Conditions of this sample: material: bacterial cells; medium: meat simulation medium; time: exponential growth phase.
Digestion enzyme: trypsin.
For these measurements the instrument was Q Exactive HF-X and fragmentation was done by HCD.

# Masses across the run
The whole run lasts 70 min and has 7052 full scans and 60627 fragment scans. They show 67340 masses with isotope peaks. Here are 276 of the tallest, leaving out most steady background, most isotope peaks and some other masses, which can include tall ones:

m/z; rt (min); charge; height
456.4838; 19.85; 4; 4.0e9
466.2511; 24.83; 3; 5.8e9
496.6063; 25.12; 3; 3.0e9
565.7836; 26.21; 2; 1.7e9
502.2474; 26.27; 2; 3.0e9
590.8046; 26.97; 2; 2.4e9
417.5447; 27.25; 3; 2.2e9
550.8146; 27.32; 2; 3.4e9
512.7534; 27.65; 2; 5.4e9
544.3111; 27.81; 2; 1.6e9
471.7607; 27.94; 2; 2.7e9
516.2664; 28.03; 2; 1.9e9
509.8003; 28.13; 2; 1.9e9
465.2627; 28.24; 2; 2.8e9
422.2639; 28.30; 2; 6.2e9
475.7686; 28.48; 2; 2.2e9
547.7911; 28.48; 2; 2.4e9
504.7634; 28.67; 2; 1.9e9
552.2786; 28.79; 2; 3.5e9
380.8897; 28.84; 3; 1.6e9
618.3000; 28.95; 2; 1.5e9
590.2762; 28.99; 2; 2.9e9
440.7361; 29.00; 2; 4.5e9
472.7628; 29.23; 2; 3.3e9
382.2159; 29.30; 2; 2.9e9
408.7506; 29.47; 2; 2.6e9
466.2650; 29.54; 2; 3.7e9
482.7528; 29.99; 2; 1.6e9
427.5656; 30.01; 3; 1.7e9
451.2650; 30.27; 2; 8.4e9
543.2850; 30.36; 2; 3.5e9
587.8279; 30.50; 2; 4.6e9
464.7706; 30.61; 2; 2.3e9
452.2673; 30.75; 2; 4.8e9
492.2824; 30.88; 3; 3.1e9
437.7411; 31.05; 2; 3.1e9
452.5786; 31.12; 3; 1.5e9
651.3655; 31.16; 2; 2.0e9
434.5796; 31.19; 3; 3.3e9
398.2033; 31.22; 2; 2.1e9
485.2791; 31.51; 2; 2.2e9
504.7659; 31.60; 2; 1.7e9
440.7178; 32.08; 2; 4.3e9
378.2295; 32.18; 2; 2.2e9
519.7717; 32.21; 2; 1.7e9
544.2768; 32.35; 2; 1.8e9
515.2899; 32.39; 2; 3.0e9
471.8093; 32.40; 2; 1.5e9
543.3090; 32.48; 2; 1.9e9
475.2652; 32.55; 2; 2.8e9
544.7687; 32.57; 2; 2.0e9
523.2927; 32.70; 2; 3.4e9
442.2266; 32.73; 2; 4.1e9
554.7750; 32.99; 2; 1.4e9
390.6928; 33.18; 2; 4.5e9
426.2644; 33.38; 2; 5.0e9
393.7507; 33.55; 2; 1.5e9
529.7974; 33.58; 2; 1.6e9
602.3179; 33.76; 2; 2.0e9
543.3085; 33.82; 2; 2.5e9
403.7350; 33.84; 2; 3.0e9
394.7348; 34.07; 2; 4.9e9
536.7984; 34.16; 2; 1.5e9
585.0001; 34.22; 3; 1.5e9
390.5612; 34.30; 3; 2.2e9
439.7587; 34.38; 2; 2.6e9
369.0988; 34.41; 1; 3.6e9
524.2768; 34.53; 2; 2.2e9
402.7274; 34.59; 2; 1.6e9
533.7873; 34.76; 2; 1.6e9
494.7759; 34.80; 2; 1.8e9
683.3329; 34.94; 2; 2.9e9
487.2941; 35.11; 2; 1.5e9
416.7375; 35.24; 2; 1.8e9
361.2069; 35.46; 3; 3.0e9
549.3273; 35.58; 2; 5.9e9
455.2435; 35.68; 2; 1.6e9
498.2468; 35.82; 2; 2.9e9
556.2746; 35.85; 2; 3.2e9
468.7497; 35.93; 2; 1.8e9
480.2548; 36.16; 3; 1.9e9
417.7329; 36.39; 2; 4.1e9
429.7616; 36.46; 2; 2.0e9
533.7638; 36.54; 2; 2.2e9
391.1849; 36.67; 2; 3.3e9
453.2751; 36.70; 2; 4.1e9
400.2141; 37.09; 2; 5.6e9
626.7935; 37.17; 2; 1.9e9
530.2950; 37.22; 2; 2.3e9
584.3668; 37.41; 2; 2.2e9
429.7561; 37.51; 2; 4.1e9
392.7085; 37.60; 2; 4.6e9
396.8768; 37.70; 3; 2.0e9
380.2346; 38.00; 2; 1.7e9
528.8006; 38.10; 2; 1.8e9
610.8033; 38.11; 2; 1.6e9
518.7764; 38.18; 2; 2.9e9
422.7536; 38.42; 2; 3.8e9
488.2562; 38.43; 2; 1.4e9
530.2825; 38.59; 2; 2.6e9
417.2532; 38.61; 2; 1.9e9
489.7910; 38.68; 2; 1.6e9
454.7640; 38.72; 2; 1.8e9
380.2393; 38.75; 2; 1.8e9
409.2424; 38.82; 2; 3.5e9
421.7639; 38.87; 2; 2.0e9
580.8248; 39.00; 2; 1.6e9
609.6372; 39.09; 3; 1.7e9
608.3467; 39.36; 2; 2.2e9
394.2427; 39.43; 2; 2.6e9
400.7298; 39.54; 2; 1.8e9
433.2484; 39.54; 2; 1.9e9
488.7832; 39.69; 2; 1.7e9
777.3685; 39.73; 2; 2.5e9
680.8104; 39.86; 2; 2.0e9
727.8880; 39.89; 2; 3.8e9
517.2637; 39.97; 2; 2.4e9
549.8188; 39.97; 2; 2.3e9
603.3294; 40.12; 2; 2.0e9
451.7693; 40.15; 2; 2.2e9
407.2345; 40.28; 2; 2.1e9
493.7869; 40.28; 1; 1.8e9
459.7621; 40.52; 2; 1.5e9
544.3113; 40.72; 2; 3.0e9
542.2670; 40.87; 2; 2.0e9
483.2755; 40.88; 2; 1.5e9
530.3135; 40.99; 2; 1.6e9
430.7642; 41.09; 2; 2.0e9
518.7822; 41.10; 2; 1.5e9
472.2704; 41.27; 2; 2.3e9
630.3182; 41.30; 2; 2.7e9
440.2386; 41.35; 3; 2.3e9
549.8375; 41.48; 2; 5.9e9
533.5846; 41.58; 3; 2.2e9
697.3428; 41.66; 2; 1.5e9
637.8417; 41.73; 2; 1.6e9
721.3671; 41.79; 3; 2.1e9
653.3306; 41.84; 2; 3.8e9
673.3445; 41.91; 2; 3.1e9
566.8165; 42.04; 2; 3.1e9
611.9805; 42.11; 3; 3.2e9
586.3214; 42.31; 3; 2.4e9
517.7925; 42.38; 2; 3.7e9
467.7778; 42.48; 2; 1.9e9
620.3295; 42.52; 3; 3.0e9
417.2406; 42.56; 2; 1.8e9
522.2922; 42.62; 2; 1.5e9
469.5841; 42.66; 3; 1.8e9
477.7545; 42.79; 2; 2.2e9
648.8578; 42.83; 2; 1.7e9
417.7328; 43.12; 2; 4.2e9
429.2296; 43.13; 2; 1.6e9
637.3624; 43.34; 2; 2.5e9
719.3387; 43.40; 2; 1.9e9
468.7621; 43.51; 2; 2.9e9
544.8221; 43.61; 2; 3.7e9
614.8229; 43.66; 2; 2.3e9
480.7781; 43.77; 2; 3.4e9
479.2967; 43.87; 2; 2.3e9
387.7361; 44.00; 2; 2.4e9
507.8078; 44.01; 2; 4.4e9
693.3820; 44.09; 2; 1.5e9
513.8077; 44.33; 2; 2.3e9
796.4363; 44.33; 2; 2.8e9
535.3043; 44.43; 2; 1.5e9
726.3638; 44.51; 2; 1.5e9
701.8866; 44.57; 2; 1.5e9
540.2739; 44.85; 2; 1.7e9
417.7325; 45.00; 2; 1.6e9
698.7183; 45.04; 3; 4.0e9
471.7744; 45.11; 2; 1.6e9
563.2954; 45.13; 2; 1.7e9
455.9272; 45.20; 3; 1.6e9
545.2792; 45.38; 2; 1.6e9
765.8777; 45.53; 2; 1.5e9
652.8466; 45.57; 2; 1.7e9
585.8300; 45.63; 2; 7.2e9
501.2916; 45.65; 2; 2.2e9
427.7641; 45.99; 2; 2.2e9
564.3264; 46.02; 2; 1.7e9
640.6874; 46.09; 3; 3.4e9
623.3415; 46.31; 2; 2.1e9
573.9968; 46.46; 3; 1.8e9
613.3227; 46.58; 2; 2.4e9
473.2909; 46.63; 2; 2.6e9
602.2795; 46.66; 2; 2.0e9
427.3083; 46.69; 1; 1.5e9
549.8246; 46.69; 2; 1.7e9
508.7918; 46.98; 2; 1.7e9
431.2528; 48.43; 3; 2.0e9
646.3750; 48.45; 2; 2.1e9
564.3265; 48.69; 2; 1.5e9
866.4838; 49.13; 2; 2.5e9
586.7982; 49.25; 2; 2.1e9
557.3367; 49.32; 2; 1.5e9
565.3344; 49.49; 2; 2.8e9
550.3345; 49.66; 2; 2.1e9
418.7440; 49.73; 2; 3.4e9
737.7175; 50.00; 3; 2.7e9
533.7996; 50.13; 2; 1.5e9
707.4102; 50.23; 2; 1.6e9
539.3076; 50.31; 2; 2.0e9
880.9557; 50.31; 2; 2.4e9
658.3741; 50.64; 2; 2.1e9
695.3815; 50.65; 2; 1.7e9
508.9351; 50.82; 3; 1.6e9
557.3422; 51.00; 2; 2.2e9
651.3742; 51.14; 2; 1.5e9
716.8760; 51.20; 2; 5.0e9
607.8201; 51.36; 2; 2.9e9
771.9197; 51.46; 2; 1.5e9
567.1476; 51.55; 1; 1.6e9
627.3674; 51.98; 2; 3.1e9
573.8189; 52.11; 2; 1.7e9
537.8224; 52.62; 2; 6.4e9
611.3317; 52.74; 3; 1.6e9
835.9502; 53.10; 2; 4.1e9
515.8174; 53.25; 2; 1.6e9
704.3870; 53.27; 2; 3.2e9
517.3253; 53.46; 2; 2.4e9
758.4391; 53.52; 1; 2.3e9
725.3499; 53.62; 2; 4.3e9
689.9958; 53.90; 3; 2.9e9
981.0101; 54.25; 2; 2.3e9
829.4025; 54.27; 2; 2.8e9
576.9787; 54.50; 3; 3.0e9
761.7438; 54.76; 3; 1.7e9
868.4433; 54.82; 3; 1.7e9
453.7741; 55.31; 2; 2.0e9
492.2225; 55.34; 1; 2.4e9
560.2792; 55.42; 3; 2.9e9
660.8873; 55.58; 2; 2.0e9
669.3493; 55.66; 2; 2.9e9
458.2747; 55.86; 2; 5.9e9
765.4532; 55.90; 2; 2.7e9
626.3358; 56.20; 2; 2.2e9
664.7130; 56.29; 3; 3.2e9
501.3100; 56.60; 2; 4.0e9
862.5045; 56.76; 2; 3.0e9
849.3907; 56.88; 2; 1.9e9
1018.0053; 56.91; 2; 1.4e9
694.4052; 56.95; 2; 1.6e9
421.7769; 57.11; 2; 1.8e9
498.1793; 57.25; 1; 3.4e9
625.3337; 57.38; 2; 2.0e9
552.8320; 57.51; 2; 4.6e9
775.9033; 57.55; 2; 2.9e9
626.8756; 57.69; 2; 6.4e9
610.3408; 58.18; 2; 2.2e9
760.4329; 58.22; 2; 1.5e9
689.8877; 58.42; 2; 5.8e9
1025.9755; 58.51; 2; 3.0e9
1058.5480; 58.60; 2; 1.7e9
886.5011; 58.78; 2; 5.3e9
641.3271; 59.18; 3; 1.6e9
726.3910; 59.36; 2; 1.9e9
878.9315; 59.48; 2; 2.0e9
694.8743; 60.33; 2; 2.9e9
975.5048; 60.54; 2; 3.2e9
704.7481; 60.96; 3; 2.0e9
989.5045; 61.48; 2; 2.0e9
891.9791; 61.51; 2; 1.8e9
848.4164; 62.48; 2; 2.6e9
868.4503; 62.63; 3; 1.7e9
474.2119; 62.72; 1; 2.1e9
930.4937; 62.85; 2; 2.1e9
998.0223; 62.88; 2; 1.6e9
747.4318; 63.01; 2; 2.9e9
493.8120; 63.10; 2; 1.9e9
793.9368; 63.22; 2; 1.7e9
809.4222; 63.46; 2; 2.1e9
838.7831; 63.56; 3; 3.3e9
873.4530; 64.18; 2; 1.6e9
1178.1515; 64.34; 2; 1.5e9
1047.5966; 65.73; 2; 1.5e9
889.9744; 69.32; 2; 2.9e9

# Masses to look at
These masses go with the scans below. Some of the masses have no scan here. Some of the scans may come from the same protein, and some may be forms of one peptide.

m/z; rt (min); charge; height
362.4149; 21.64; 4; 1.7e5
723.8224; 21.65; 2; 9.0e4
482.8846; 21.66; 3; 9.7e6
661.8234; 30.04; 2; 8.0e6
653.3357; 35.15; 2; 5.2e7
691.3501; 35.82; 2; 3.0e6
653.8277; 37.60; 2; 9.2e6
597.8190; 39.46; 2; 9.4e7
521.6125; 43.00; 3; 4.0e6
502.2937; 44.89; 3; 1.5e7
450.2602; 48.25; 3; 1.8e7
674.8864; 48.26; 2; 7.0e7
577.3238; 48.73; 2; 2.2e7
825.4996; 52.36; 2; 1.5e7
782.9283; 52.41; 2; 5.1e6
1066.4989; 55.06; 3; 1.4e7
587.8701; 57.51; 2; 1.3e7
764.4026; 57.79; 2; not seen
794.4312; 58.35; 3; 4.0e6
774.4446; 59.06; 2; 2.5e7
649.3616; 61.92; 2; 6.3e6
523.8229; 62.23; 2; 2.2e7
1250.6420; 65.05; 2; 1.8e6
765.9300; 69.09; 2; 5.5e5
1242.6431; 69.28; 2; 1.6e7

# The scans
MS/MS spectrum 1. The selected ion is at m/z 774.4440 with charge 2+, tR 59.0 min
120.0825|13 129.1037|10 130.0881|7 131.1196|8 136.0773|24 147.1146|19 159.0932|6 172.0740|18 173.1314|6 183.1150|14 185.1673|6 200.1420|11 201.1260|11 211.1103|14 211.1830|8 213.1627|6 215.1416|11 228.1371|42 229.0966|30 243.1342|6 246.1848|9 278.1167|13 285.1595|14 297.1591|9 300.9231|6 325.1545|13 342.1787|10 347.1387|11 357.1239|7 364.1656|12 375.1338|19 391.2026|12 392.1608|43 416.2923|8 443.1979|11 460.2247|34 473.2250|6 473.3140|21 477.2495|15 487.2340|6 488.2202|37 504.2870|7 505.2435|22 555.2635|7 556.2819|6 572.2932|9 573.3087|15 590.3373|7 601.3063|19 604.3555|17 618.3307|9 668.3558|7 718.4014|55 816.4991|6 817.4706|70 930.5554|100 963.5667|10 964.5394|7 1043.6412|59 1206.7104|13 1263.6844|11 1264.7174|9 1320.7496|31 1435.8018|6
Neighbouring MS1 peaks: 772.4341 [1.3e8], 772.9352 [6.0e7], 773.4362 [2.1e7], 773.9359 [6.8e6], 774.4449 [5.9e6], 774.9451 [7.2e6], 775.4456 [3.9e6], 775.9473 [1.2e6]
Likeliest peptide: INGGYILVNMGGLVK, 0.98
From: LCP family protein (KII88_01235, A0AB35FXX9)
Ions assigned:
ion	m/z
y1-H2O+	129.10
y1-NH3+	130.09
Imm-Y	136.08
y1+	147.11
int(NG)	172.07
int(LV-CO)	185.17
a2+	200.14
b2-NH3+	211.11
int(LV)	213.16
b2+	228.14
int(NGG)	229.10
y2+	246.18
int(GGY)	278.12
b3+	285.16
b4-NH3+	325.15
b4+	342.18
int(GGYI)	391.20
int(NGGY)	392.16
y4+	416.29
y5+	473.31
a5+	477.25
b5-H2O+	487.23
b5-NH3+	488.22
b5+	505.24
a6+	590.34
b6-NH3+	601.31
y6+	604.36
b6+	618.33
y7+	718.40
y8+	817.47
y9+	930.56
y10+	1043.64
y11+	1206.71
y13+	1320.75

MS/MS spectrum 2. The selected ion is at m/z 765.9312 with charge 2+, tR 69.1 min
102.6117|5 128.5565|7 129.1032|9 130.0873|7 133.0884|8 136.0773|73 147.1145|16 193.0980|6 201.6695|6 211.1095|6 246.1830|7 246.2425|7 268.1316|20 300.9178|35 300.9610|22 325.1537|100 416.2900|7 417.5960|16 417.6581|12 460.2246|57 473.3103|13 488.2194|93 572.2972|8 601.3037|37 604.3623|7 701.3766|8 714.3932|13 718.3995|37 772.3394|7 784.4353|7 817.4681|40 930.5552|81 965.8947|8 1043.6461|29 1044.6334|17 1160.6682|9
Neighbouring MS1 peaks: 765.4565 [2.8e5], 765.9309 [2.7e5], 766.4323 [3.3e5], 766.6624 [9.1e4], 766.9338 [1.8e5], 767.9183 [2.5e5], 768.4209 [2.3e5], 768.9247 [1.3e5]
Relative to scan 1, the neutral mass is about 17.03 Da lighter. The peaks in common include that scan's y1+, y2+, y4+, y5+, y7+, y8+, y9+ and y10+. Shifted by that mass: that scan's b2+ to 211.11, b3+ to 268.13, b4+ to 325.15, b5+ to 488.22, b6+ to 601.30.
Likeliest peptide: IN(-nh3)GGYILVNMGGLVK, 0.70; alternatively none of these, 0.30
From: LCP family protein (KII88_01235, A0AB35FXX9), if the peptide is right
Ions assigned:
ion	m/z
y1-H2O+	129.10
y1-NH3+	130.09
Imm-Y	136.08
y1+	147.11
b2-H2O+	193.10
b2+	211.11
y2+	246.18
b3+	268.13
b4+	325.15
y4+	416.29
a5+	460.22
y5+	473.31
b5+	488.22
b6+	601.30
y7-NH3+	701.38
b7+	714.39
y7+	718.40
y8+	817.47
y9+	930.56
y10+	1043.65

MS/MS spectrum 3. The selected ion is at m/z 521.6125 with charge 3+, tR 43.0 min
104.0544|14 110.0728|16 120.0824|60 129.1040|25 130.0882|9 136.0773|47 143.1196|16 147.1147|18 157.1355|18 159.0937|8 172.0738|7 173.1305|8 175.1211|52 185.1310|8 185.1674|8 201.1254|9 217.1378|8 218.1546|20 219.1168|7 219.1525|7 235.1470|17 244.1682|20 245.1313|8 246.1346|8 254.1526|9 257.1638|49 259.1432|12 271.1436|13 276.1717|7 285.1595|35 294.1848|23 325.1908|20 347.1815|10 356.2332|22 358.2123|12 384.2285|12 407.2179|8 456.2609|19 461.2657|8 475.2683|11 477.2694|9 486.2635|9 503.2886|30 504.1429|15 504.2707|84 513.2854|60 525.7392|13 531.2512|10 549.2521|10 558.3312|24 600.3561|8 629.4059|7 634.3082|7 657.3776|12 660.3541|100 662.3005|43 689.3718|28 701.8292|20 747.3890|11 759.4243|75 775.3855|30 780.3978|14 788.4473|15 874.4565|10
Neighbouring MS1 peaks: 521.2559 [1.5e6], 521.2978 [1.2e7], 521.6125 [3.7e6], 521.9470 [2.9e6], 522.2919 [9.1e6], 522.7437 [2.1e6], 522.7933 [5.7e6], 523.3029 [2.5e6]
Likeliest peptide: GRTDTMIVMTVNPK, 0.99
From: LCP family protein (KII88_01235, A0AB35FXX9)
Ions assigned:
ion	m/z
Imm-M	104.05
y1-H2O+	129.10
y1-NH3+	130.09
y1+	147.11
y2+	244.17
y3+	358.21
y5+	558.33
a6+	634.31
b6+	662.30
y6+	689.37
a7+	747.39
b7+	775.39
y7+	788.45
b8+	874.46
Probable co-eluting peptide: GGGIVFGPSPR [z=2] - b3+ 172.07, y1+ 175.12, b4+ 285.16, b5+ 384.23, y4+ 456.26, y5+ 513.29, y6+ 660.35, y7+ 759.42

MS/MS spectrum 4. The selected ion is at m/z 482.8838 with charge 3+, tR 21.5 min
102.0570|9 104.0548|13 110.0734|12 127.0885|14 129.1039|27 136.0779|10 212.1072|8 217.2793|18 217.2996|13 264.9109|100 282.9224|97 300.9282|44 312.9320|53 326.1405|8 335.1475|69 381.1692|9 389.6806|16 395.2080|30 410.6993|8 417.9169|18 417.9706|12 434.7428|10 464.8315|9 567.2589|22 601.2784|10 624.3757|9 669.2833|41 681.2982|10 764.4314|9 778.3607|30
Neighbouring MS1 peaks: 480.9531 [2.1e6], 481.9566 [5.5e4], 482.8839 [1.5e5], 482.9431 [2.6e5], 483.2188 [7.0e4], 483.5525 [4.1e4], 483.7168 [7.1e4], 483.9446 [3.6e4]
Likeliest peptide: MRHEDPNGDYGR, 0.90
From: LCP family protein (KII88_01235, A0AB35FXX9)
Ions assigned:
ion	m/z
Imm-E	102.06
Imm-M	104.05
Imm-H	110.07
Imm-Y	136.08
b5-H2O++	326.14
b5++	335.15
y7-NH3++	381.17
y7++	389.68
y3+	395.21
y5+	567.26
b5+	669.28
y6+	681.30
y7+	778.36

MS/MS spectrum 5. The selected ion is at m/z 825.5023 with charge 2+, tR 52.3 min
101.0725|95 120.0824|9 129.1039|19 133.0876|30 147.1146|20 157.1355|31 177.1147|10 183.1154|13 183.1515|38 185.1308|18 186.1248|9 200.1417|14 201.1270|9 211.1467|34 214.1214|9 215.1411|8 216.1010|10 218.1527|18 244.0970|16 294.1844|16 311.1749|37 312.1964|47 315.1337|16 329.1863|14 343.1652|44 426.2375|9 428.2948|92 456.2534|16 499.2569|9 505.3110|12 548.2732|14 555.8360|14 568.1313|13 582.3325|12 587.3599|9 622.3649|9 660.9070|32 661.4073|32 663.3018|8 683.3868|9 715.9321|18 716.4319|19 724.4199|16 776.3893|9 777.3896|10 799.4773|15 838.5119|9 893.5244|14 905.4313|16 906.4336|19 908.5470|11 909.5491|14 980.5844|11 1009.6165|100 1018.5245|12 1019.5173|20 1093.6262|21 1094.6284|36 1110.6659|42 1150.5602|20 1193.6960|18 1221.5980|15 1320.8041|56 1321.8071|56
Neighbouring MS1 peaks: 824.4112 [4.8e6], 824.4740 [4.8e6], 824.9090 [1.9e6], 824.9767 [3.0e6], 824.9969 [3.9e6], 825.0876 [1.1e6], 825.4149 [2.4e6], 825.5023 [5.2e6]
Likeliest peptide: LSQPITPISNGIPLAK isolated at M+1, 0.99
From: Glycosyltransferase (KII88_01750, A0AB35FXA1)
Ions assigned:
ion	m/z
Imm-Q	101.07
y1-H2O+	129.10
y1+	147.11
b2-H2O+	183.12
y2-H2O+	200.14
b2+	201.13
y2+	218.15
int(PIT-H2O)	294.18
b3-H2O+	311.17
int(PIT)	312.20
b3+	329.19
b4+	426.24
y4+	428.29
y10++	505.31
y11++	555.84
int(PISNGI)	582.33
b6-H2O+	622.36
y13++	660.91
y13++ 13C	661.41
y14-H2O++	715.93
y14-H2O++ 13C	716.43
y8+	799.48
y10+	1009.62
y11+	1110.67
y13+	1320.80
y13+ 13C	1321.81

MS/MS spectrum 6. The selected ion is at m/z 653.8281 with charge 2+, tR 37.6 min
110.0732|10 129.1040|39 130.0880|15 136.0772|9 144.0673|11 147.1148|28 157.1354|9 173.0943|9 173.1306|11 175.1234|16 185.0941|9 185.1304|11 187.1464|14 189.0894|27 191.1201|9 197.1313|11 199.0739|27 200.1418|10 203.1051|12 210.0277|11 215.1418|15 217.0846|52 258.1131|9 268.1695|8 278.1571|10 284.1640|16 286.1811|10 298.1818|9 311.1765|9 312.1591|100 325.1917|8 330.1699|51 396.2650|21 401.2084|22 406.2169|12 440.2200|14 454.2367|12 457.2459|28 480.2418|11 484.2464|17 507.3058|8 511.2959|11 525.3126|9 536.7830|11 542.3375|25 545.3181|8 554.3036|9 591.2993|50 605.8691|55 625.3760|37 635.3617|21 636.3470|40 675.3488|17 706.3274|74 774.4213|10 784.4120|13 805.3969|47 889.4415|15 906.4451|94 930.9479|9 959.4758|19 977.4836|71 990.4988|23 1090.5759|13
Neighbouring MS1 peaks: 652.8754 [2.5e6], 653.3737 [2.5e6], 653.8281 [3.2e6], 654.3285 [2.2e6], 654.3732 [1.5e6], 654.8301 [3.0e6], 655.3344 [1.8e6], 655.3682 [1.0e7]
Likeliest peptide: DTLATVN(deam)GQQMK, 0.99
From: LCP family protein (KII88_01235, A0AB35FXX9)
Ions assigned:
ion	m/z
y1-H2O+	129.10
y1-NH3+	130.09
y1+	147.11
int(LA-CO)	157.14
int(AT)	173.09
int(LA)	185.13
int(TL-CO)	187.15
a2+	189.09
int(TL-H2O)	197.13
b2-H2O+	199.07
int(TL)	215.14
b2+	217.08
int(TLA-H2O)	268.17
y2+	278.16
int(TLA)	286.18
b3-H2O+	312.16
b3+	330.17
b4+	401.21
y3+	406.22
y9-H2O++	480.24
b5-H2O+	484.25
y10-H2O++	536.78
y5+	591.30
y6+	706.33
y7+	805.40
y8+	906.45
y9-H2O+	959.48
y9+	977.48
y10+	1090.58

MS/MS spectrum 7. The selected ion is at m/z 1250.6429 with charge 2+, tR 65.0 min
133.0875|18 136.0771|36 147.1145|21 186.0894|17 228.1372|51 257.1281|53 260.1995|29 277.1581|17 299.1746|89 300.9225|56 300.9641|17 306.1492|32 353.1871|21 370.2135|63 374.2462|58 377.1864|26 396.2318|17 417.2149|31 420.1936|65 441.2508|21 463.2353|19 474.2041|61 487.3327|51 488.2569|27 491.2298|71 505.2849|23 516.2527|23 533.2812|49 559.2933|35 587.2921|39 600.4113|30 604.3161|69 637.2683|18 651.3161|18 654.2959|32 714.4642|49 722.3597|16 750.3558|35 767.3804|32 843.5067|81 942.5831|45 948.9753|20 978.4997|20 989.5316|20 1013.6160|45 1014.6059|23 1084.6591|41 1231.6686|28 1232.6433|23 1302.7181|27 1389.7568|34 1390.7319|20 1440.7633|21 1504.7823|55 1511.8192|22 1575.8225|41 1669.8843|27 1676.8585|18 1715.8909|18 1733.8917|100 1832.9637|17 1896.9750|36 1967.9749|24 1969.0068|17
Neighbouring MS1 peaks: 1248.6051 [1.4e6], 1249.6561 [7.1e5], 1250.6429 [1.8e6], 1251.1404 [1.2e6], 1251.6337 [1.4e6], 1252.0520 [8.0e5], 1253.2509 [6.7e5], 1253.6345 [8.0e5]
Likeliest peptide: INAAYAYGTADSAM(ox)AAVENLLNIK, 0.99
From: LCP family protein (KII88_01235, A0AB35FXX9)
Ions assigned:
ion	m/z
Imm-Y	136.08
y1+	147.11
int(NA)	186.09
b2+	228.14
int(NAA)	257.13
y2+	260.20
b3+	299.17
int(AAY)	306.15
b4-NH3+	353.19
b4+	370.21
y3+	374.25
int(AAYA)	377.19
int(NAAY)	420.19
y4+	487.33
a5+	505.28
b5-NH3+	516.25
b5+	533.28
b6-NH3+	587.29
y5+	600.41
b6+	604.32
y6+	714.46
b7-NH3+	750.36
b7+	767.38
y7+	843.51
y8+	942.58
y18++	948.98
y9+	1013.62
y10+	1084.66
y11+	1231.67
y12+	1302.72
y13+	1389.76
y14+	1504.78
y15-CH4SO+	1511.82
y15+	1575.82
y17-CH4SO+	1669.88
y16+	1676.86
y17-H2O+	1715.89
y17+	1733.89
y18-CH4SO+	1832.96
y18+	1896.98
y19+	1967.97

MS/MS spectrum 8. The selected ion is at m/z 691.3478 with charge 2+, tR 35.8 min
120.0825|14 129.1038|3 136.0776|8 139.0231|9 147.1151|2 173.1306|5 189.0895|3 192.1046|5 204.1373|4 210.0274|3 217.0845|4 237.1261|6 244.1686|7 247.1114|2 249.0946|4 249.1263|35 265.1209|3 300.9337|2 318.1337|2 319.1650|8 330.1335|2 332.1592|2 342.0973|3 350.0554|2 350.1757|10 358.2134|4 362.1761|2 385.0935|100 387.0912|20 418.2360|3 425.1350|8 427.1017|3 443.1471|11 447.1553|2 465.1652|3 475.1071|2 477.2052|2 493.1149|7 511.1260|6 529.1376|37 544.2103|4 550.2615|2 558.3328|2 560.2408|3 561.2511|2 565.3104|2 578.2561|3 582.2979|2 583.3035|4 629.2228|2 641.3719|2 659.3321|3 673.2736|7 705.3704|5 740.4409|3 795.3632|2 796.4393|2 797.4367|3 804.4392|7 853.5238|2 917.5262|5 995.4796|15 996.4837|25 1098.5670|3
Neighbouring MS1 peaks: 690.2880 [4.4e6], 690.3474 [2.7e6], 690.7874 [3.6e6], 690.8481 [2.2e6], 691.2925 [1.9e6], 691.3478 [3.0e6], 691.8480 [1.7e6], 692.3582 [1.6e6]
Compared with scan 3, this peptide measures about 181.13 Da lighter. Shared peaks include that scan's y1+, y2+, y3+ and y5+.
Likeliest peptide: TDTM(ox)IVM(ox)TVNPK, 0.90
From: LCP family protein (KII88_01235, A0AB35FXX9)
Ions assigned:
ion	m/z
y1-H2O+	129.10
y1+	147.12
a2+	189.09
b2+	217.08
y2+	244.17
b3+	318.13
y3+	358.21
b4-H2O+	447.16
a5+	550.26
y5+	558.33
b5-H2O+	560.24
b5+	578.26
y10++	583.30
y6-CH4SO+	641.37
y6+	705.37
y7-CH4SO+	740.44
y7+	804.44
y8-CH4SO+	853.52
y8+	917.53

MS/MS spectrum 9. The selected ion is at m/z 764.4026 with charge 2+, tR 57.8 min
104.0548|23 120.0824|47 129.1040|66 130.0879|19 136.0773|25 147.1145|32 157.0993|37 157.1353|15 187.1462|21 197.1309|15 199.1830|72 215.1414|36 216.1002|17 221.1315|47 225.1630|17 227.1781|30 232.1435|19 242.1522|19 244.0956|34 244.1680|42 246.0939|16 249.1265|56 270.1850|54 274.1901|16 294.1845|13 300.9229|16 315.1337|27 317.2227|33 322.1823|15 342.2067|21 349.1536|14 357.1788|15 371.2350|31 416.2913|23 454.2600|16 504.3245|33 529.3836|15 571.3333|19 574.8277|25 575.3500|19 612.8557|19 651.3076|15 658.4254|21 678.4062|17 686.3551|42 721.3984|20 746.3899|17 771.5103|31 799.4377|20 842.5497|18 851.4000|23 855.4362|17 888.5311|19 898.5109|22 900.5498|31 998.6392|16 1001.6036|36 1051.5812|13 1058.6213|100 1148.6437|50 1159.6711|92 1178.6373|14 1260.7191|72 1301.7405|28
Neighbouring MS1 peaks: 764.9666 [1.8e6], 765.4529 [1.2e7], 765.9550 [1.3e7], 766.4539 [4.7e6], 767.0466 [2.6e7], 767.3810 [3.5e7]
Likeliest peptide: NSFTGSNMIAPLFK isolated at M+1, 0.70; alternatively TFMPYATDLIVTR, 0.10; alternatively none of these, 0.20
From: Glycosyltransferase (KII88_01750, A0AB35FXA1), if the peptide is right
Ions assigned, taking the likeliest candidate:
ion	m/z
Imm-M	104.05
Imm-F	120.08
y1-H2O+	129.10
y1-NH3+	130.09
y1+	147.11
y2+	294.18
b3+	349.15
y4+	504.32
y11+	1178.64

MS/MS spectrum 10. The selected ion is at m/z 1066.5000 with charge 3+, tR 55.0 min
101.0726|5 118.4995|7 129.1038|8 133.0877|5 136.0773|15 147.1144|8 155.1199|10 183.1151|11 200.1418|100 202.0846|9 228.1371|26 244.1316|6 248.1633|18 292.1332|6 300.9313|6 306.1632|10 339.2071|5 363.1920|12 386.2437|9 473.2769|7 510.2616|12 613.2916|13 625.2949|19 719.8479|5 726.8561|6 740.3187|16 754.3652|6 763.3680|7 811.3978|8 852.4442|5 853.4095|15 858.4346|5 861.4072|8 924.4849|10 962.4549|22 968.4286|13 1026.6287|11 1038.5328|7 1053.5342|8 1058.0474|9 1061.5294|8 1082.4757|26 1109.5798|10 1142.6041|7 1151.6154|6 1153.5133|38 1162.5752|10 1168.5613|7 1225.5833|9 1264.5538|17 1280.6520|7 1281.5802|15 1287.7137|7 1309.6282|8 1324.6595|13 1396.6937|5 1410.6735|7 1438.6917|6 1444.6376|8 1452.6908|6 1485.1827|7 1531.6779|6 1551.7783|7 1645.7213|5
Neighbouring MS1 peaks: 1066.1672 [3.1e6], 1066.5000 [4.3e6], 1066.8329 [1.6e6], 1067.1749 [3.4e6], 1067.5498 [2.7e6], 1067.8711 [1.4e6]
Likeliest peptide: NIPVYHQWLEDGVNSYQANDLDDFDTK isolated at M+1, 0.98
From: Glycosyltransferase (KII88_01750, A0AB35FXA1)
Ions assigned:
ion	m/z
Imm-Q	101.07
y1-H2O+	129.10
Imm-Y	136.08
y1+	147.11
a2+	200.14
int(NS)	202.08
b2+	228.14
y2+	248.16
int(YQ)	292.13
y3+	363.19
y4+	510.26
y5+	625.29
b12++	726.86
y6+	740.32
int(PVYHQW)	811.40
b7+	852.44
y7+	853.41
y8+	968.43
b8+	1038.53
y9+	1082.48
b9+	1151.62
y10+	1153.51
y11-NH3+	1264.55
b10+	1280.65
y11+	1281.58
y12+	1444.64
y25++	1485.18
y13+	1531.68
b13+	1551.78
y14+	1645.72

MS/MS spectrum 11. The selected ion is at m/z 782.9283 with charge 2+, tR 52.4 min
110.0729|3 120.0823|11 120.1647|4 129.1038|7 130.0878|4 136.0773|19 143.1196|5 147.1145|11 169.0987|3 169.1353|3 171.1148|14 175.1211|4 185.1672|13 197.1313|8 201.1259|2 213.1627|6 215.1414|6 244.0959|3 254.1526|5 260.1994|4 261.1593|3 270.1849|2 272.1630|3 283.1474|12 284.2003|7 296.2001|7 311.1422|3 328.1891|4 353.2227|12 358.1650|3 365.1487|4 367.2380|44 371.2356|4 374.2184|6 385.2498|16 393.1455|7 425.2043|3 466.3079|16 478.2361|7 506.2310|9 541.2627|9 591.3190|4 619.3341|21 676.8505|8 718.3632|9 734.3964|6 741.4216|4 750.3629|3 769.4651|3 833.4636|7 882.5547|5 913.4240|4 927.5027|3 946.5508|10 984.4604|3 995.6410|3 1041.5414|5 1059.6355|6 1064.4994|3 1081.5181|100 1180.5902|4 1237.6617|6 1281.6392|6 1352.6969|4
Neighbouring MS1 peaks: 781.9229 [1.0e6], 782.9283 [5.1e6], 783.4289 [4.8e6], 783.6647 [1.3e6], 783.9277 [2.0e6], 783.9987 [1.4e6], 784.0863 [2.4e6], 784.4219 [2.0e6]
Likeliest peptide: IN(deam)GGYILVNM(ox)GGLVK, 0.75; alternatively none of these, 0.25
From: LCP family protein (KII88_01235, A0AB35FXX9), if the peptide is right
Ions assigned:
ion	m/z
y1-H2O+	129.10
y1-NH3+	130.09
Imm-Y	136.08
y1+	147.11
a2+	201.13
a5+	478.24
b5+	506.23
y7+	734.40
y8-CH4SO+	769.47
y8+	833.46
y9-CH4SO+	882.55
b9-H2O+	927.50
y9+	946.55
y10-CH4SO+	995.64
y10+	1059.64

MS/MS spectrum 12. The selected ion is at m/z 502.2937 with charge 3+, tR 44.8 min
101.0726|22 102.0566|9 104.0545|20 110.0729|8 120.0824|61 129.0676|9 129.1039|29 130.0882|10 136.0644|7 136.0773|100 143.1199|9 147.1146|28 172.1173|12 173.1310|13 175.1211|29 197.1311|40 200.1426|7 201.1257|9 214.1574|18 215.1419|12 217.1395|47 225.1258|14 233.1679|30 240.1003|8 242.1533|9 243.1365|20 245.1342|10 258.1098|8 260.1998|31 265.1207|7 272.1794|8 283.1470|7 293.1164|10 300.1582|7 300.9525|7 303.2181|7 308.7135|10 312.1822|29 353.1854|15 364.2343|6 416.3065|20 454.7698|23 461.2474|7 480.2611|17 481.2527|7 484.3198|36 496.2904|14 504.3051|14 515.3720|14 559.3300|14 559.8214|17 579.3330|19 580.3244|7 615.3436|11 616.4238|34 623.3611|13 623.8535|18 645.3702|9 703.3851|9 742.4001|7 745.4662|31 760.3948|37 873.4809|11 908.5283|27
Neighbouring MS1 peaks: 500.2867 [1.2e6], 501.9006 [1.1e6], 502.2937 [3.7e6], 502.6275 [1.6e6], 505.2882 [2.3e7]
Likeliest peptide: QLQQVYETVLKR, 0.99
From: Glycosyltransferase (KII88_01750, A0AB35FXA1)
Ions assigned:
ion	m/z
a1+	101.07
Imm-E	102.06
Imm-Y	136.08
int(TV-CO)	173.13
y1+	175.12
y3-NH3++	200.14
int(TV)	201.13
a2+	214.16
b2-NH3+	225.13
b2+	242.15
int(YE-CO)	265.12
int(YE)	293.12
y2+	303.22
y5++	308.71
b3-NH3+	353.19
y6-H2O++	364.23
y3+	416.31
y7++	454.77
b4-H2O+	480.26
p-H2O+++	496.29
y8++	504.31
y4+	515.37
y9-H2O++	559.33
y9-NH3++	559.82
b5-H2O+	579.33
y5+	616.42
y10-H2O++	623.36
y10-NH3++	623.85
b6-H2O+	742.40
y6+	745.47
y7+	908.53

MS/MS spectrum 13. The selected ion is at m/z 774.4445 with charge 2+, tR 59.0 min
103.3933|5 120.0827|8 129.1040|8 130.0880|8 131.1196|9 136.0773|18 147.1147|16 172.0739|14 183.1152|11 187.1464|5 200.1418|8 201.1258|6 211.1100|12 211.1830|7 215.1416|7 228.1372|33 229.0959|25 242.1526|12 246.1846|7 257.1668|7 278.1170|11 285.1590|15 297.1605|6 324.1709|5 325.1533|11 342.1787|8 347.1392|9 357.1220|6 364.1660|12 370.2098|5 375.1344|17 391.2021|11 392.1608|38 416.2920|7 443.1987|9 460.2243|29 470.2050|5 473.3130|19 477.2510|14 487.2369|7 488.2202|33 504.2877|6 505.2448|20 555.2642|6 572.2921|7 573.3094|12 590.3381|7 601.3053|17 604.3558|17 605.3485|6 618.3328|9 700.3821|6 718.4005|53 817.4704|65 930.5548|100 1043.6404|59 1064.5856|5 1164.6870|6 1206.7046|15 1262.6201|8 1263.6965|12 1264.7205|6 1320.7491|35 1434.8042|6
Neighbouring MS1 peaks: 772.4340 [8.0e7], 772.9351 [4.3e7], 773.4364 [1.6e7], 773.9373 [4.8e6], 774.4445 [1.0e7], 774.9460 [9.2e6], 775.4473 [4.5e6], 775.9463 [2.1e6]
The same precursor as scan 1 and at about the same time. Shared peaks include that scan's y5+, y6+, y7+, y8+, y9+, y10+, y11+ and y13+.
Likeliest peptide: INGGYILVNMGGLVK, 0.99
From: LCP family protein (KII88_01235, A0AB35FXX9)
Ions assigned:
ion	m/z
y1-H2O+	129.10
y1-NH3+	130.09
Imm-Y	136.08
y1+	147.11
int(NG)	172.07
a2+	200.14
b2-NH3+	211.11
b2+	228.14
int(NGG)	229.10
y2+	246.18
a3+	257.17
int(GGY)	278.12
b3+	285.16
b4-H2O+	324.17
b4-NH3+	325.15
b4+	342.18
int(GGYI)	391.20
int(NGGY)	392.16
y4+	416.29
y5+	473.31
a5+	477.25
b5-H2O+	487.24
b5-NH3+	488.22
b5+	505.24
a6+	590.34
b6-NH3+	601.31
y6+	604.36
b6+	618.33
y7+	718.40
y8+	817.47
y9+	930.55
y10+	1043.64
y11+	1206.70
y13+	1320.75
y14+	1434.80

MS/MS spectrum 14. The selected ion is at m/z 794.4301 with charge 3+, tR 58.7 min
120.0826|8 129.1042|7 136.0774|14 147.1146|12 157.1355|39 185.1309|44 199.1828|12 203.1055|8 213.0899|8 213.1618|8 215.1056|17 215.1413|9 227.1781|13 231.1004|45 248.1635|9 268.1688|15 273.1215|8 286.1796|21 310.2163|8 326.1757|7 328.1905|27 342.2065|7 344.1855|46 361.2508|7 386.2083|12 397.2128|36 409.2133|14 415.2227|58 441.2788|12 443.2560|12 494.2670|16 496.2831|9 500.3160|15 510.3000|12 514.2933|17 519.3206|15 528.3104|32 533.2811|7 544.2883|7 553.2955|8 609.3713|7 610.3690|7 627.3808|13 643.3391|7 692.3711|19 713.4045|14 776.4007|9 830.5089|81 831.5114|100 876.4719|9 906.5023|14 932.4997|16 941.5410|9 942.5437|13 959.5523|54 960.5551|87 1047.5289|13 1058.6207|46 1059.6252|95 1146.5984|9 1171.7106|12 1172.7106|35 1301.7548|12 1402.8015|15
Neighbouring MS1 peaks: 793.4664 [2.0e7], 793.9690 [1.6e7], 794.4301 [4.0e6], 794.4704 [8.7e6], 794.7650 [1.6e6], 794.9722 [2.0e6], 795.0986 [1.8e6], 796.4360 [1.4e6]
Likeliest peptide: HYLVSLYQTADALITPTPYSK, 0.90
From: Glycosyltransferase (KII88_01750, A0AB35FXA1)
Ions assigned:
ion	m/z
y1-H2O+	129.10
Imm-Y	136.08
y1+	147.11
y3+	397.21
y4+	494.27
y9++	510.30
b9-H2O++	544.29
b9++	553.30
y6+	692.37
b6+	713.40
y7-NH3+	776.40
b7+	876.47
y8+	906.50
Probable co-eluting peptide: DVLLVDPMLATGGSAK [z=2] - b2+ 215.11, b3+ 328.19, b4+ 441.28, y10+ 932.50, y11+ 1047.53, y12+ 1146.60

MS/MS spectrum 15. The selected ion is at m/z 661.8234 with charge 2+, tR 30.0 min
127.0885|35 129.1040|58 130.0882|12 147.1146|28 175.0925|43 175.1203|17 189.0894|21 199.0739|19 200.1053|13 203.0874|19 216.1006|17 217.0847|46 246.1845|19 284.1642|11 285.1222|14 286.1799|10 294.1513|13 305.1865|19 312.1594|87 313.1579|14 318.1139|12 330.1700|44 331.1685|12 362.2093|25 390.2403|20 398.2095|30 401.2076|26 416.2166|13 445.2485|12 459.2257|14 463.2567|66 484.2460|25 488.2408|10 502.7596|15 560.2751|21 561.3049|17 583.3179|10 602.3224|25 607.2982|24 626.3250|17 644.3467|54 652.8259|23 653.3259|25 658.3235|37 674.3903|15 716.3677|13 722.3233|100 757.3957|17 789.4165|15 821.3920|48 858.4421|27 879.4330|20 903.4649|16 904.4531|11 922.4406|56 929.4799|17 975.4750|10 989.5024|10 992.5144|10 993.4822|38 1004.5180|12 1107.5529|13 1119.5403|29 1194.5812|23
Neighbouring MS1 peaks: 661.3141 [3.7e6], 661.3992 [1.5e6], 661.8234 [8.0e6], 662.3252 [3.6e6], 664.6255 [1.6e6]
Against scan 6, the neutral mass is about 15.99 Da heavier. Shared peaks include that scan's b2+, b3+, b4+ and y1+. Moved by the same mass: scan 6's y2+ to 294.15, y5+ to 607.30, y6+ to 722.32, y7+ to 821.39, y8+ to 922.44.
Likeliest peptide: DTLATVN(deam)GQQM(ox)K, 0.99
From: LCP family protein (KII88_01235, A0AB35FXX9)
Ions assigned:
ion	m/z
y1-H2O+	129.10
y1-NH3+	130.09
y1+	147.11
a2+	189.09
b2-H2O+	199.07
b2+	217.08
int(TLA)	286.18
y2+	294.15
b3-H2O+	312.16
b3+	330.17
b4+	401.21
b5-H2O+	484.25
y9-H2O++	488.24
b6-H2O+	583.32
y5+	607.30
p-H2O++	652.83
p-H2O++ 13C	653.33
y6-CH4SO+	658.32
y6+	722.32
y7-CH4SO+	757.40
y7+	821.39
y8-CH4SO+	858.44
y8+	922.44
y9-CH4SO+	929.48
y9-H2O+	975.48
y9+	993.48

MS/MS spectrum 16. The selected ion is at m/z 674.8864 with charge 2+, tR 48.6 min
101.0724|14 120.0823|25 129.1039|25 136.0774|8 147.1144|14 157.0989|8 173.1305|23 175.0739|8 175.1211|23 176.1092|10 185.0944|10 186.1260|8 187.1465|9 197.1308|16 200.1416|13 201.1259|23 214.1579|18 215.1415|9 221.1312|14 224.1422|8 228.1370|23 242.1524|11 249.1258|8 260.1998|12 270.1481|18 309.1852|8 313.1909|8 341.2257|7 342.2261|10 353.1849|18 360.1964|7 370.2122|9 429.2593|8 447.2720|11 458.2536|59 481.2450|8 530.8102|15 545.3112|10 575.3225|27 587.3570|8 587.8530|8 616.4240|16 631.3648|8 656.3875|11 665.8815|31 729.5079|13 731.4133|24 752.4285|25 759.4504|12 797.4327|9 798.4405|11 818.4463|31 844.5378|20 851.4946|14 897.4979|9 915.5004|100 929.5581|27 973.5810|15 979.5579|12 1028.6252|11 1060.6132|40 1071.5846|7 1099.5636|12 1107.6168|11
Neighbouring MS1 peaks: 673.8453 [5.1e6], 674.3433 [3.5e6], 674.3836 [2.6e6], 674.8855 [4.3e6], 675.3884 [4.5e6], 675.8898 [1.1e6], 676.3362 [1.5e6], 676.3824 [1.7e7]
Against scan 12, the neutral mass is about 156.10 Da lighter. Recurring here: that scan's b2+. Moved by the same mass: that scan's y2+ to 147.11 (y1+ here), y3+ to 260.20 (y2+ here), y7+ to 752.43 (y6+ here).
Likeliest peptide: QLQQVYETVLK, 0.99
From: Glycosyltransferase (KII88_01750, A0AB35FXA1)
Ions assigned:
ion	m/z
a1+	101.07
y1-H2O+	129.10
Imm-Y	136.08
y1+	147.11
a2+	214.16
b2-H2O+	224.14
b2+	242.15
y2+	260.20
b3-NH3+	353.18
b3+	370.21
b4-NH3+	481.25
y9-H2O++	545.31
p-H2O++	665.88
y6+	752.43
y7+	851.49
y8+	979.56
y9+	1107.62

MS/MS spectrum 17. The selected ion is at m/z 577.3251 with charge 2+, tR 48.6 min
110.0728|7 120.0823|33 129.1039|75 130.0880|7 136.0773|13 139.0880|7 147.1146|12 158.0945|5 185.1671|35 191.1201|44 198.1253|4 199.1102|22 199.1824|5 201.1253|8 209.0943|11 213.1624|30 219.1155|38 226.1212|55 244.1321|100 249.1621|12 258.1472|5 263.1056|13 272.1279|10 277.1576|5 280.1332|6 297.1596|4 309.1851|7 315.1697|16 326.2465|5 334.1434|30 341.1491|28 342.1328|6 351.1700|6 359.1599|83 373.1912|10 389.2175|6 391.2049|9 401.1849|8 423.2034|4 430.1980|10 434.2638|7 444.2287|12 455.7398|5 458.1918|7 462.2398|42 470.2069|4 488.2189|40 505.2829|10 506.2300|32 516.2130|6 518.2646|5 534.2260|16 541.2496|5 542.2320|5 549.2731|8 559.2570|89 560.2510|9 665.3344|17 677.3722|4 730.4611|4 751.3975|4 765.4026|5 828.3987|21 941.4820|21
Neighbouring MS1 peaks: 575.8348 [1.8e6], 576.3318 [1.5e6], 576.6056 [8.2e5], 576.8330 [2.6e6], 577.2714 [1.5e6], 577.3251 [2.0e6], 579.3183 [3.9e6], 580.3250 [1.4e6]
Likeliest peptide: VLLYFENQK, 0.99
From: Glycosyltransferase (KII88_01750, A0AB35FXA1)
Ions assigned:
ion	m/z
Imm-F	120.08
y1-H2O+	129.10
y1-NH3+	130.09
Imm-Y	136.08
y1+	147.11
a2+	185.17
b2+	213.16
y2-NH3+	258.15
b3+	326.25
y3+	389.22
y7-H2O++	462.24
y4+	518.26
y5+	665.33
y6+	828.40
y7+	941.48

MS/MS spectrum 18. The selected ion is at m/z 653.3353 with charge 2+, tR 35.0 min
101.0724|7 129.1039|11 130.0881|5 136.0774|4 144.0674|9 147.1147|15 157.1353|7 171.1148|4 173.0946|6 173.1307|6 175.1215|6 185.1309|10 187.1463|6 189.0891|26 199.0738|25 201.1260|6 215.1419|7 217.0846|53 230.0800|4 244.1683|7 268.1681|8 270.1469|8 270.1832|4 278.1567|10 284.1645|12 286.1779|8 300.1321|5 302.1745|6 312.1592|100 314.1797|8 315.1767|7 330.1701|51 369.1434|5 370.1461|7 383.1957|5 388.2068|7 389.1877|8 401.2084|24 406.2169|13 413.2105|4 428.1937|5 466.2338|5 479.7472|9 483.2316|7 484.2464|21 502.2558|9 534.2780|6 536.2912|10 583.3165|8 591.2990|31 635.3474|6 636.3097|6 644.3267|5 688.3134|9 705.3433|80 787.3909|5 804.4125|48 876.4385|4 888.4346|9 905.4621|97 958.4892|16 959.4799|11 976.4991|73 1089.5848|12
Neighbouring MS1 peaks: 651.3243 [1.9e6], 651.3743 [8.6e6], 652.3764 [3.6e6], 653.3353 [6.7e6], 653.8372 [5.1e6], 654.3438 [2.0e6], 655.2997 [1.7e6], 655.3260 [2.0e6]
Relative to scan 6, this peptide measures about 0.99 Da lighter. The peaks in common include that scan's b2+, b3+, b4+, y1+, y2+, y3+ and y5+. Moved by the same mass: that scan's y6+ to 705.34, y7+ to 804.41, y8+ to 905.46, y9+ to 976.50, y10+ to 1089.58.
Likeliest peptide: DTLATVNGQQMK, 0.99
From: LCP family protein (KII88_01235, A0AB35FXX9)
Ions assigned:
ion	m/z
Imm-Q	101.07
y1-H2O+	129.10
y1-NH3+	130.09
y1+	147.11
int(LA-CO)	157.14
int(AT)	173.09
int(TV-CO)	173.13
int(LA)	185.13
int(TL-CO)	187.15
a2+	189.09
b2-H2O+	199.07
int(TV)	201.13
int(TL)	215.14
b2+	217.08
int(TLA-H2O)	268.17
y2+	278.16
int(TLA)	286.18
int(NGQ)	300.13
a3+	302.17
b3-H2O+	312.16
b3+	330.17
b4-H2O+	383.20
y3-H2O+	388.21
y3-NH3+	389.19
b4+	401.21
y3+	406.22
int(NGQQ)	428.19
y9-H2O++	479.75
b5-H2O+	484.25
b5+	502.26
y4+	534.28
y10-H2O++	536.29
b6-H2O+	583.32
y5+	591.30
p-H2O++	644.33
y6-NH3+	688.31
y6+	705.34
y7-NH3+	787.39
y7+	804.41
y8-NH3+	888.43
y8+	905.46
y9-H2O+	958.49
y9-NH3+	959.48
y9+	976.50
y10+	1089.58

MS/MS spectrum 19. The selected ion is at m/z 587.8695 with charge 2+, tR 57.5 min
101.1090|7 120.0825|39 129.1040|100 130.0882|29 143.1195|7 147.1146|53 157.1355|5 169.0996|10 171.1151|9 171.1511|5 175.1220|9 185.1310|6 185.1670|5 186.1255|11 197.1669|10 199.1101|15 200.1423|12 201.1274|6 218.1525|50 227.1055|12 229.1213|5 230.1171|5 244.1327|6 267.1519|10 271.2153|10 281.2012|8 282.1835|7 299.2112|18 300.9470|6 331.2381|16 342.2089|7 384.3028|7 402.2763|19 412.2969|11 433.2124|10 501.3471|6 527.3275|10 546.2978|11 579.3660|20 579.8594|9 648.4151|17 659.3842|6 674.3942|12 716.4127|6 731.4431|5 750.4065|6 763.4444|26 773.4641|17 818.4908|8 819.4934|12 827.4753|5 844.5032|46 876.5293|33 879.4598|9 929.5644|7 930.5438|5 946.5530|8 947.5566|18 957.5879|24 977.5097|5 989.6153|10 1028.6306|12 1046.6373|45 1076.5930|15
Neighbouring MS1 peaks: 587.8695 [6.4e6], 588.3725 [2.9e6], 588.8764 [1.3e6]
Likeliest peptide: KGILDFVALAK, 0.99
From: Glycosyltransferase (KII88_01750, A0AB35FXA1)
Ions assigned:
ion	m/z
a1+	101.11
Imm-F	120.08
y1-H2O+	129.10
y1-NH3+	130.09
int(GI-CO)	143.12
y1+	147.11
int(AL-CO)	157.14
b2-NH3+	169.10
int(GI)	171.12
int(AL)	185.13
b2+	186.13
y2-H2O+	200.14
y2-NH3+	201.13
y2+	218.15
int(LD)	229.12
a3+	271.22
b3-H2O+	281.20
b3-NH3+	282.18
b3+	299.21
y3+	331.24
int(ILD)	342.21
a4+	384.30
y4+	402.28
b4+	412.30
int(DFVA)	433.21
y5+	501.35
b5+	527.33
y6+	648.42
b6+	674.39
y7+	763.44
b7+	773.46
b8-NH3+	827.48
b8+	844.50
y8+	876.53
b9+	957.59
y9+	989.62
b10+	1028.63
y10+	1046.64

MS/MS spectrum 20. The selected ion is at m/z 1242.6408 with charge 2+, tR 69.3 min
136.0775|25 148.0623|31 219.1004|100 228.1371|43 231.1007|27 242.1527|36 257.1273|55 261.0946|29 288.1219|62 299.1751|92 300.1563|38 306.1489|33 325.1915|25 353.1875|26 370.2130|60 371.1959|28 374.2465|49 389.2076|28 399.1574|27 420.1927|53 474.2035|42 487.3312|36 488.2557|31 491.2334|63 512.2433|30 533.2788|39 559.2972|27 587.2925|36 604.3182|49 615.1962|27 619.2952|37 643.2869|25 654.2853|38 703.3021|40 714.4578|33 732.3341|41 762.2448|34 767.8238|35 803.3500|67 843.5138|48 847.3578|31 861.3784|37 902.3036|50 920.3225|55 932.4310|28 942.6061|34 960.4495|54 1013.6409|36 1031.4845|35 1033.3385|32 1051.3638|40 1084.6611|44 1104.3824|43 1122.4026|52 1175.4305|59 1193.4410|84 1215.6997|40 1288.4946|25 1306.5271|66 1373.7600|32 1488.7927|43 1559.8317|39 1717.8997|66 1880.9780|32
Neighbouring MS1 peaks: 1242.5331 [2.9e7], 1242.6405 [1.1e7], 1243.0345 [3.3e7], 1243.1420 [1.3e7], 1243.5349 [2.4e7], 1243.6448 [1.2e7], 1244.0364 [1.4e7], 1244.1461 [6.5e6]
Against scan 7, the neutral mass is about 16.00 Da lighter. Recurring here: that scan's b3+, b4+, b5+, b6+, y3+, y4+, y6+ and y10+. Moved by the same mass: that scan's y13+ to 1373.76, y14+ to 1488.79, y15+ to 1559.83, y17+ to 1717.90, y18+ to 1880.98.
Likeliest peptide: INAAYAYGTADSAMAAVENLLNIK, 0.99
From: LCP family protein (KII88_01235, A0AB35FXX9)
Ions assigned:
ion	m/z
Imm-Y	136.08
b2+	228.14
int(AAV)	242.15
int(NAA)	257.13
int(TAD)	288.12
b3+	299.18
int(AAY)	306.15
b4-NH3+	353.19
b4+	370.21
int(AAVE)	371.20
y3+	374.25
int(NAAY)	420.19
y4+	487.33
b5+	533.28
b6-NH3+	587.29
b6+	604.32
y6+	714.46
y10+	1084.66
y11+	1215.70
y13+	1373.76
y14+	1488.79
y15+	1559.83
y17+	1717.90
y18+	1880.98

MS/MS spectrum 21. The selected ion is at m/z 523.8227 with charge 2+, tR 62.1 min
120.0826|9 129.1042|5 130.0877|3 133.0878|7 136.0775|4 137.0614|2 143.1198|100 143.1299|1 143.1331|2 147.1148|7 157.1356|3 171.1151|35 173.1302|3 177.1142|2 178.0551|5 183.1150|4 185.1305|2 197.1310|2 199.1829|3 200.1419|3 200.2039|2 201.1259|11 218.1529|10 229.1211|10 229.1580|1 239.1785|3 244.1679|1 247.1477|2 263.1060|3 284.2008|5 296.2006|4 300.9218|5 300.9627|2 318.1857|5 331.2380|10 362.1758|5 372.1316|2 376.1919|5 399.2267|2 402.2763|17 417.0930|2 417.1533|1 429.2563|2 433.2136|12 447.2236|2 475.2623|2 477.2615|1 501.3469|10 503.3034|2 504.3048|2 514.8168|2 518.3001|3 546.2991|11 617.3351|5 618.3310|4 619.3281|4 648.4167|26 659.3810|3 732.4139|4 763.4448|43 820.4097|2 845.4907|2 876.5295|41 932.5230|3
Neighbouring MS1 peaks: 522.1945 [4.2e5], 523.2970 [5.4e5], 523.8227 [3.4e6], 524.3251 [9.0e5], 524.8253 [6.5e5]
Relative to scan 19, the neutral mass is about 128.09 Da lighter. Shared peaks include scan 19's y1+, y2+, y3+, y4+, y5+, y6+, y7+ and y8+. Moved by the same mass: that scan's b3+ to 171.12 (b2+ here), b4+ to 284.20 (b3+ here), b5+ to 399.23 (b4+ here), b6+ to 546.30 (b5+ here).
Likeliest peptide: GILDFVALAK, 0.99
From: Glycosyltransferase (KII88_01750, A0AB35FXA1)
Ions assigned:
ion	m/z
Imm-F	120.08
y1-H2O+	129.10
y1-NH3+	130.09
a2+	143.12
y1+	147.11
int(AL-CO)	157.14
b2+	171.12
int(AL)	185.13
y2-H2O+	200.14
y2-NH3+	201.13
y2+	218.15
int(LD)	229.12
int(FV)	247.15
int(DF)	263.11
b3+	284.20
int(FVA)	318.19
y3+	331.24
int(DFV)	362.18
int(LDF)	376.19
b4+	399.23
y4+	402.28
int(DFVA)	433.21
int(LDFV)	475.26
y5+	501.35
p-H2O++	514.82
a5+	518.30
b5+	546.30
y6+	648.42
y7+	763.44
y8+	876.53

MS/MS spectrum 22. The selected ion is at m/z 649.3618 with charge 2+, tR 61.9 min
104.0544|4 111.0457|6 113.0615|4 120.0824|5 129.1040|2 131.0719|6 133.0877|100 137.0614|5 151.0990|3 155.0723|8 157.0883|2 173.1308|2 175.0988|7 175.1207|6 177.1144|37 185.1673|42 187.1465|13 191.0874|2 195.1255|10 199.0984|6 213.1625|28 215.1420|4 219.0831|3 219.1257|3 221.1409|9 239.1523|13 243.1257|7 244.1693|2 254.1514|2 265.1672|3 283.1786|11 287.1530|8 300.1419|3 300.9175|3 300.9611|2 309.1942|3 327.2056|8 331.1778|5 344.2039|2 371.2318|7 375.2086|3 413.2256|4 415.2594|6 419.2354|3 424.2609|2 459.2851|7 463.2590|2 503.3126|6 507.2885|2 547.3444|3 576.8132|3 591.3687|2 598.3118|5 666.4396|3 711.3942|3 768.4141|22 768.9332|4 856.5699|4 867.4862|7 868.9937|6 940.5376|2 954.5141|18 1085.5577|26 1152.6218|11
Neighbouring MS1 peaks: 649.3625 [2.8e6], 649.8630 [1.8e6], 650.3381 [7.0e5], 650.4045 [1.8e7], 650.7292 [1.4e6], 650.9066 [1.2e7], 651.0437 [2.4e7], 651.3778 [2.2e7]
Likeliest peptide: VIMSVGLFFER, 0.99
From: Glycosyltransferase (KII88_01750, A0AB35FXA1)
Ions assigned:
ion	m/z
Imm-M	104.05
Imm-F	120.08
y1+	175.12
a2+	185.17
b2+	213.16
b3+	344.20
b4-H2O+	413.23
y4+	598.31
y5+	711.39
y6+	768.41
y7+	867.49
y8+	954.51
y9+	1085.56

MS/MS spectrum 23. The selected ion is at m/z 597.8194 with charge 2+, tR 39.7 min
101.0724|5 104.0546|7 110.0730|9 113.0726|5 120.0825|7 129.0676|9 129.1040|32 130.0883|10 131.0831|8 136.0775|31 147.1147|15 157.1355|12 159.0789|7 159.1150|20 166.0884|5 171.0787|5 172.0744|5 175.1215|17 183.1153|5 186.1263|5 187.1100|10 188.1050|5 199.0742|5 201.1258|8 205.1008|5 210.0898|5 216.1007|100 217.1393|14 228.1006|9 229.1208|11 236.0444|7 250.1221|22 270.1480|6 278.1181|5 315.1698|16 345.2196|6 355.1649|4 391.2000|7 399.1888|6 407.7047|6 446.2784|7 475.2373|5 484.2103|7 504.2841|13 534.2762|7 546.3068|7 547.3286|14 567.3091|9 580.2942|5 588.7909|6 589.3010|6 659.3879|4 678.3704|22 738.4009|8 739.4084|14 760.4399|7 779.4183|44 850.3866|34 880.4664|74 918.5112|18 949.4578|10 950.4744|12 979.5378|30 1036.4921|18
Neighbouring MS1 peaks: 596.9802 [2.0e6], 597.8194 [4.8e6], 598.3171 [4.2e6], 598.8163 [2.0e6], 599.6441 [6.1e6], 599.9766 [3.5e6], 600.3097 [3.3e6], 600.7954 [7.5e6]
Likeliest peptide: TNVTTMTSIAR, 0.99
From: LCP family protein (KII88_01235, A0AB35FXX9)
Ions assigned:
ion	m/z
Imm-M	104.05
y1+	175.12
int(VT-H2O)	183.12
a2+	188.11
b2-NH3+	199.07
int(VT)	201.13
b2+	216.10
b3+	315.17
b4-NH3+	399.19
y4+	446.28
y5+	547.33
p-NH3++	589.30
y6+	678.37
y7+	779.42
y8+	880.47
y9+	979.54

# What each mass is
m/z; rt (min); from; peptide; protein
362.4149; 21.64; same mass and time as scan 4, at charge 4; MRHEDPNGDYGR; LCP family protein (A0AB35FXX9)
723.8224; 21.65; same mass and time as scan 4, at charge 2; MRHEDPNGDYGR; LCP family protein (A0AB35FXX9)
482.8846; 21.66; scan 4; MRHEDPNGDYGR; LCP family protein (A0AB35FXX9)
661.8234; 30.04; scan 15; DTLATVN(deam)GQQM(ox)K; LCP family protein (A0AB35FXX9)
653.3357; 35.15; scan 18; DTLATVNGQQMK; LCP family protein (A0AB35FXX9)
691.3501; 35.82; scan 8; TDTM(ox)IVM(ox)TVNPK; LCP family protein (A0AB35FXX9)
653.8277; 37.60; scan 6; DTLATVN(deam)GQQMK; LCP family protein (A0AB35FXX9)
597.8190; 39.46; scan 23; TNVTTMTSIAR; LCP family protein (A0AB35FXX9)
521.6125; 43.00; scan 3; GRTDTMIVMTVNPK; LCP family protein (A0AB35FXX9)
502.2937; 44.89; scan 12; QLQQVYETVLKR; Glycosyltransferase (A0AB35FXA1)
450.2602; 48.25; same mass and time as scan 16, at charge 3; QLQQVYETVLK; Glycosyltransferase (A0AB35FXA1)
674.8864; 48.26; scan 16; QLQQVYETVLK; Glycosyltransferase (A0AB35FXA1)
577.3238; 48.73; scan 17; VLLYFENQK; Glycosyltransferase (A0AB35FXA1)
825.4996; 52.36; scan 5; LSQPITPISNGIPLAK isolated at M+1; Glycosyltransferase (A0AB35FXA1)
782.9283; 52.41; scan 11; IN(deam)GGYILVNM(ox)GGLVK (uncertain); LCP family protein (A0AB35FXX9), if the peptide is right
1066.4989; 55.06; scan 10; NIPVYHQWLEDGVNSYQANDLDDFDTK isolated at M+1; Glycosyltransferase (A0AB35FXA1)
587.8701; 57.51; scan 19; KGILDFVALAK; Glycosyltransferase (A0AB35FXA1)
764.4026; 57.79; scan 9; NSFTGSNMIAPLFK isolated at M+1 (uncertain); Glycosyltransferase (A0AB35FXA1), if the peptide is right
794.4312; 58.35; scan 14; HYLVSLYQTADALITPTPYSK; Glycosyltransferase (A0AB35FXA1)
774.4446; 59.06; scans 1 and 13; INGGYILVNMGGLVK; LCP family protein (A0AB35FXX9)
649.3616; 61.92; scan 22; VIMSVGLFFER; Glycosyltransferase (A0AB35FXA1)
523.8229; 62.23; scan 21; GILDFVALAK; Glycosyltransferase (A0AB35FXA1)
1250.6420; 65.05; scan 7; INAAYAYGTADSAM(ox)AAVENLLNIK; LCP family protein (A0AB35FXX9)
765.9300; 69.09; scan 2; IN(-nh3)GGYILVNMGGLVK (uncertain); LCP family protein (A0AB35FXX9), if the peptide is right
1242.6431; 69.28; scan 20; INAAYAYGTADSAMAAVENLLNIK; LCP family protein (A0AB35FXX9)

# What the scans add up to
- Scans 1, 3, 4, 6, 7, 8, 13, 15, 18, 20 and 23: 7 peptides of LCP family protein (KII88_01235, A0AB35FXX9). These scans cover residues 94-169 and 221-232 of its 328 residues. Scans 2 and 11 may belong here too.
- Scans 5, 10, 12, 14, 16, 17, 19, 21 and 22: 9 peptides of Glycosyltransferase (KII88_01750, A0AB35FXA1). These scans cover residues 3-11, 98-118, 126-141, 164-185, 267-293 and 324-335 of its 335 residues. Scan 9 may belong here too.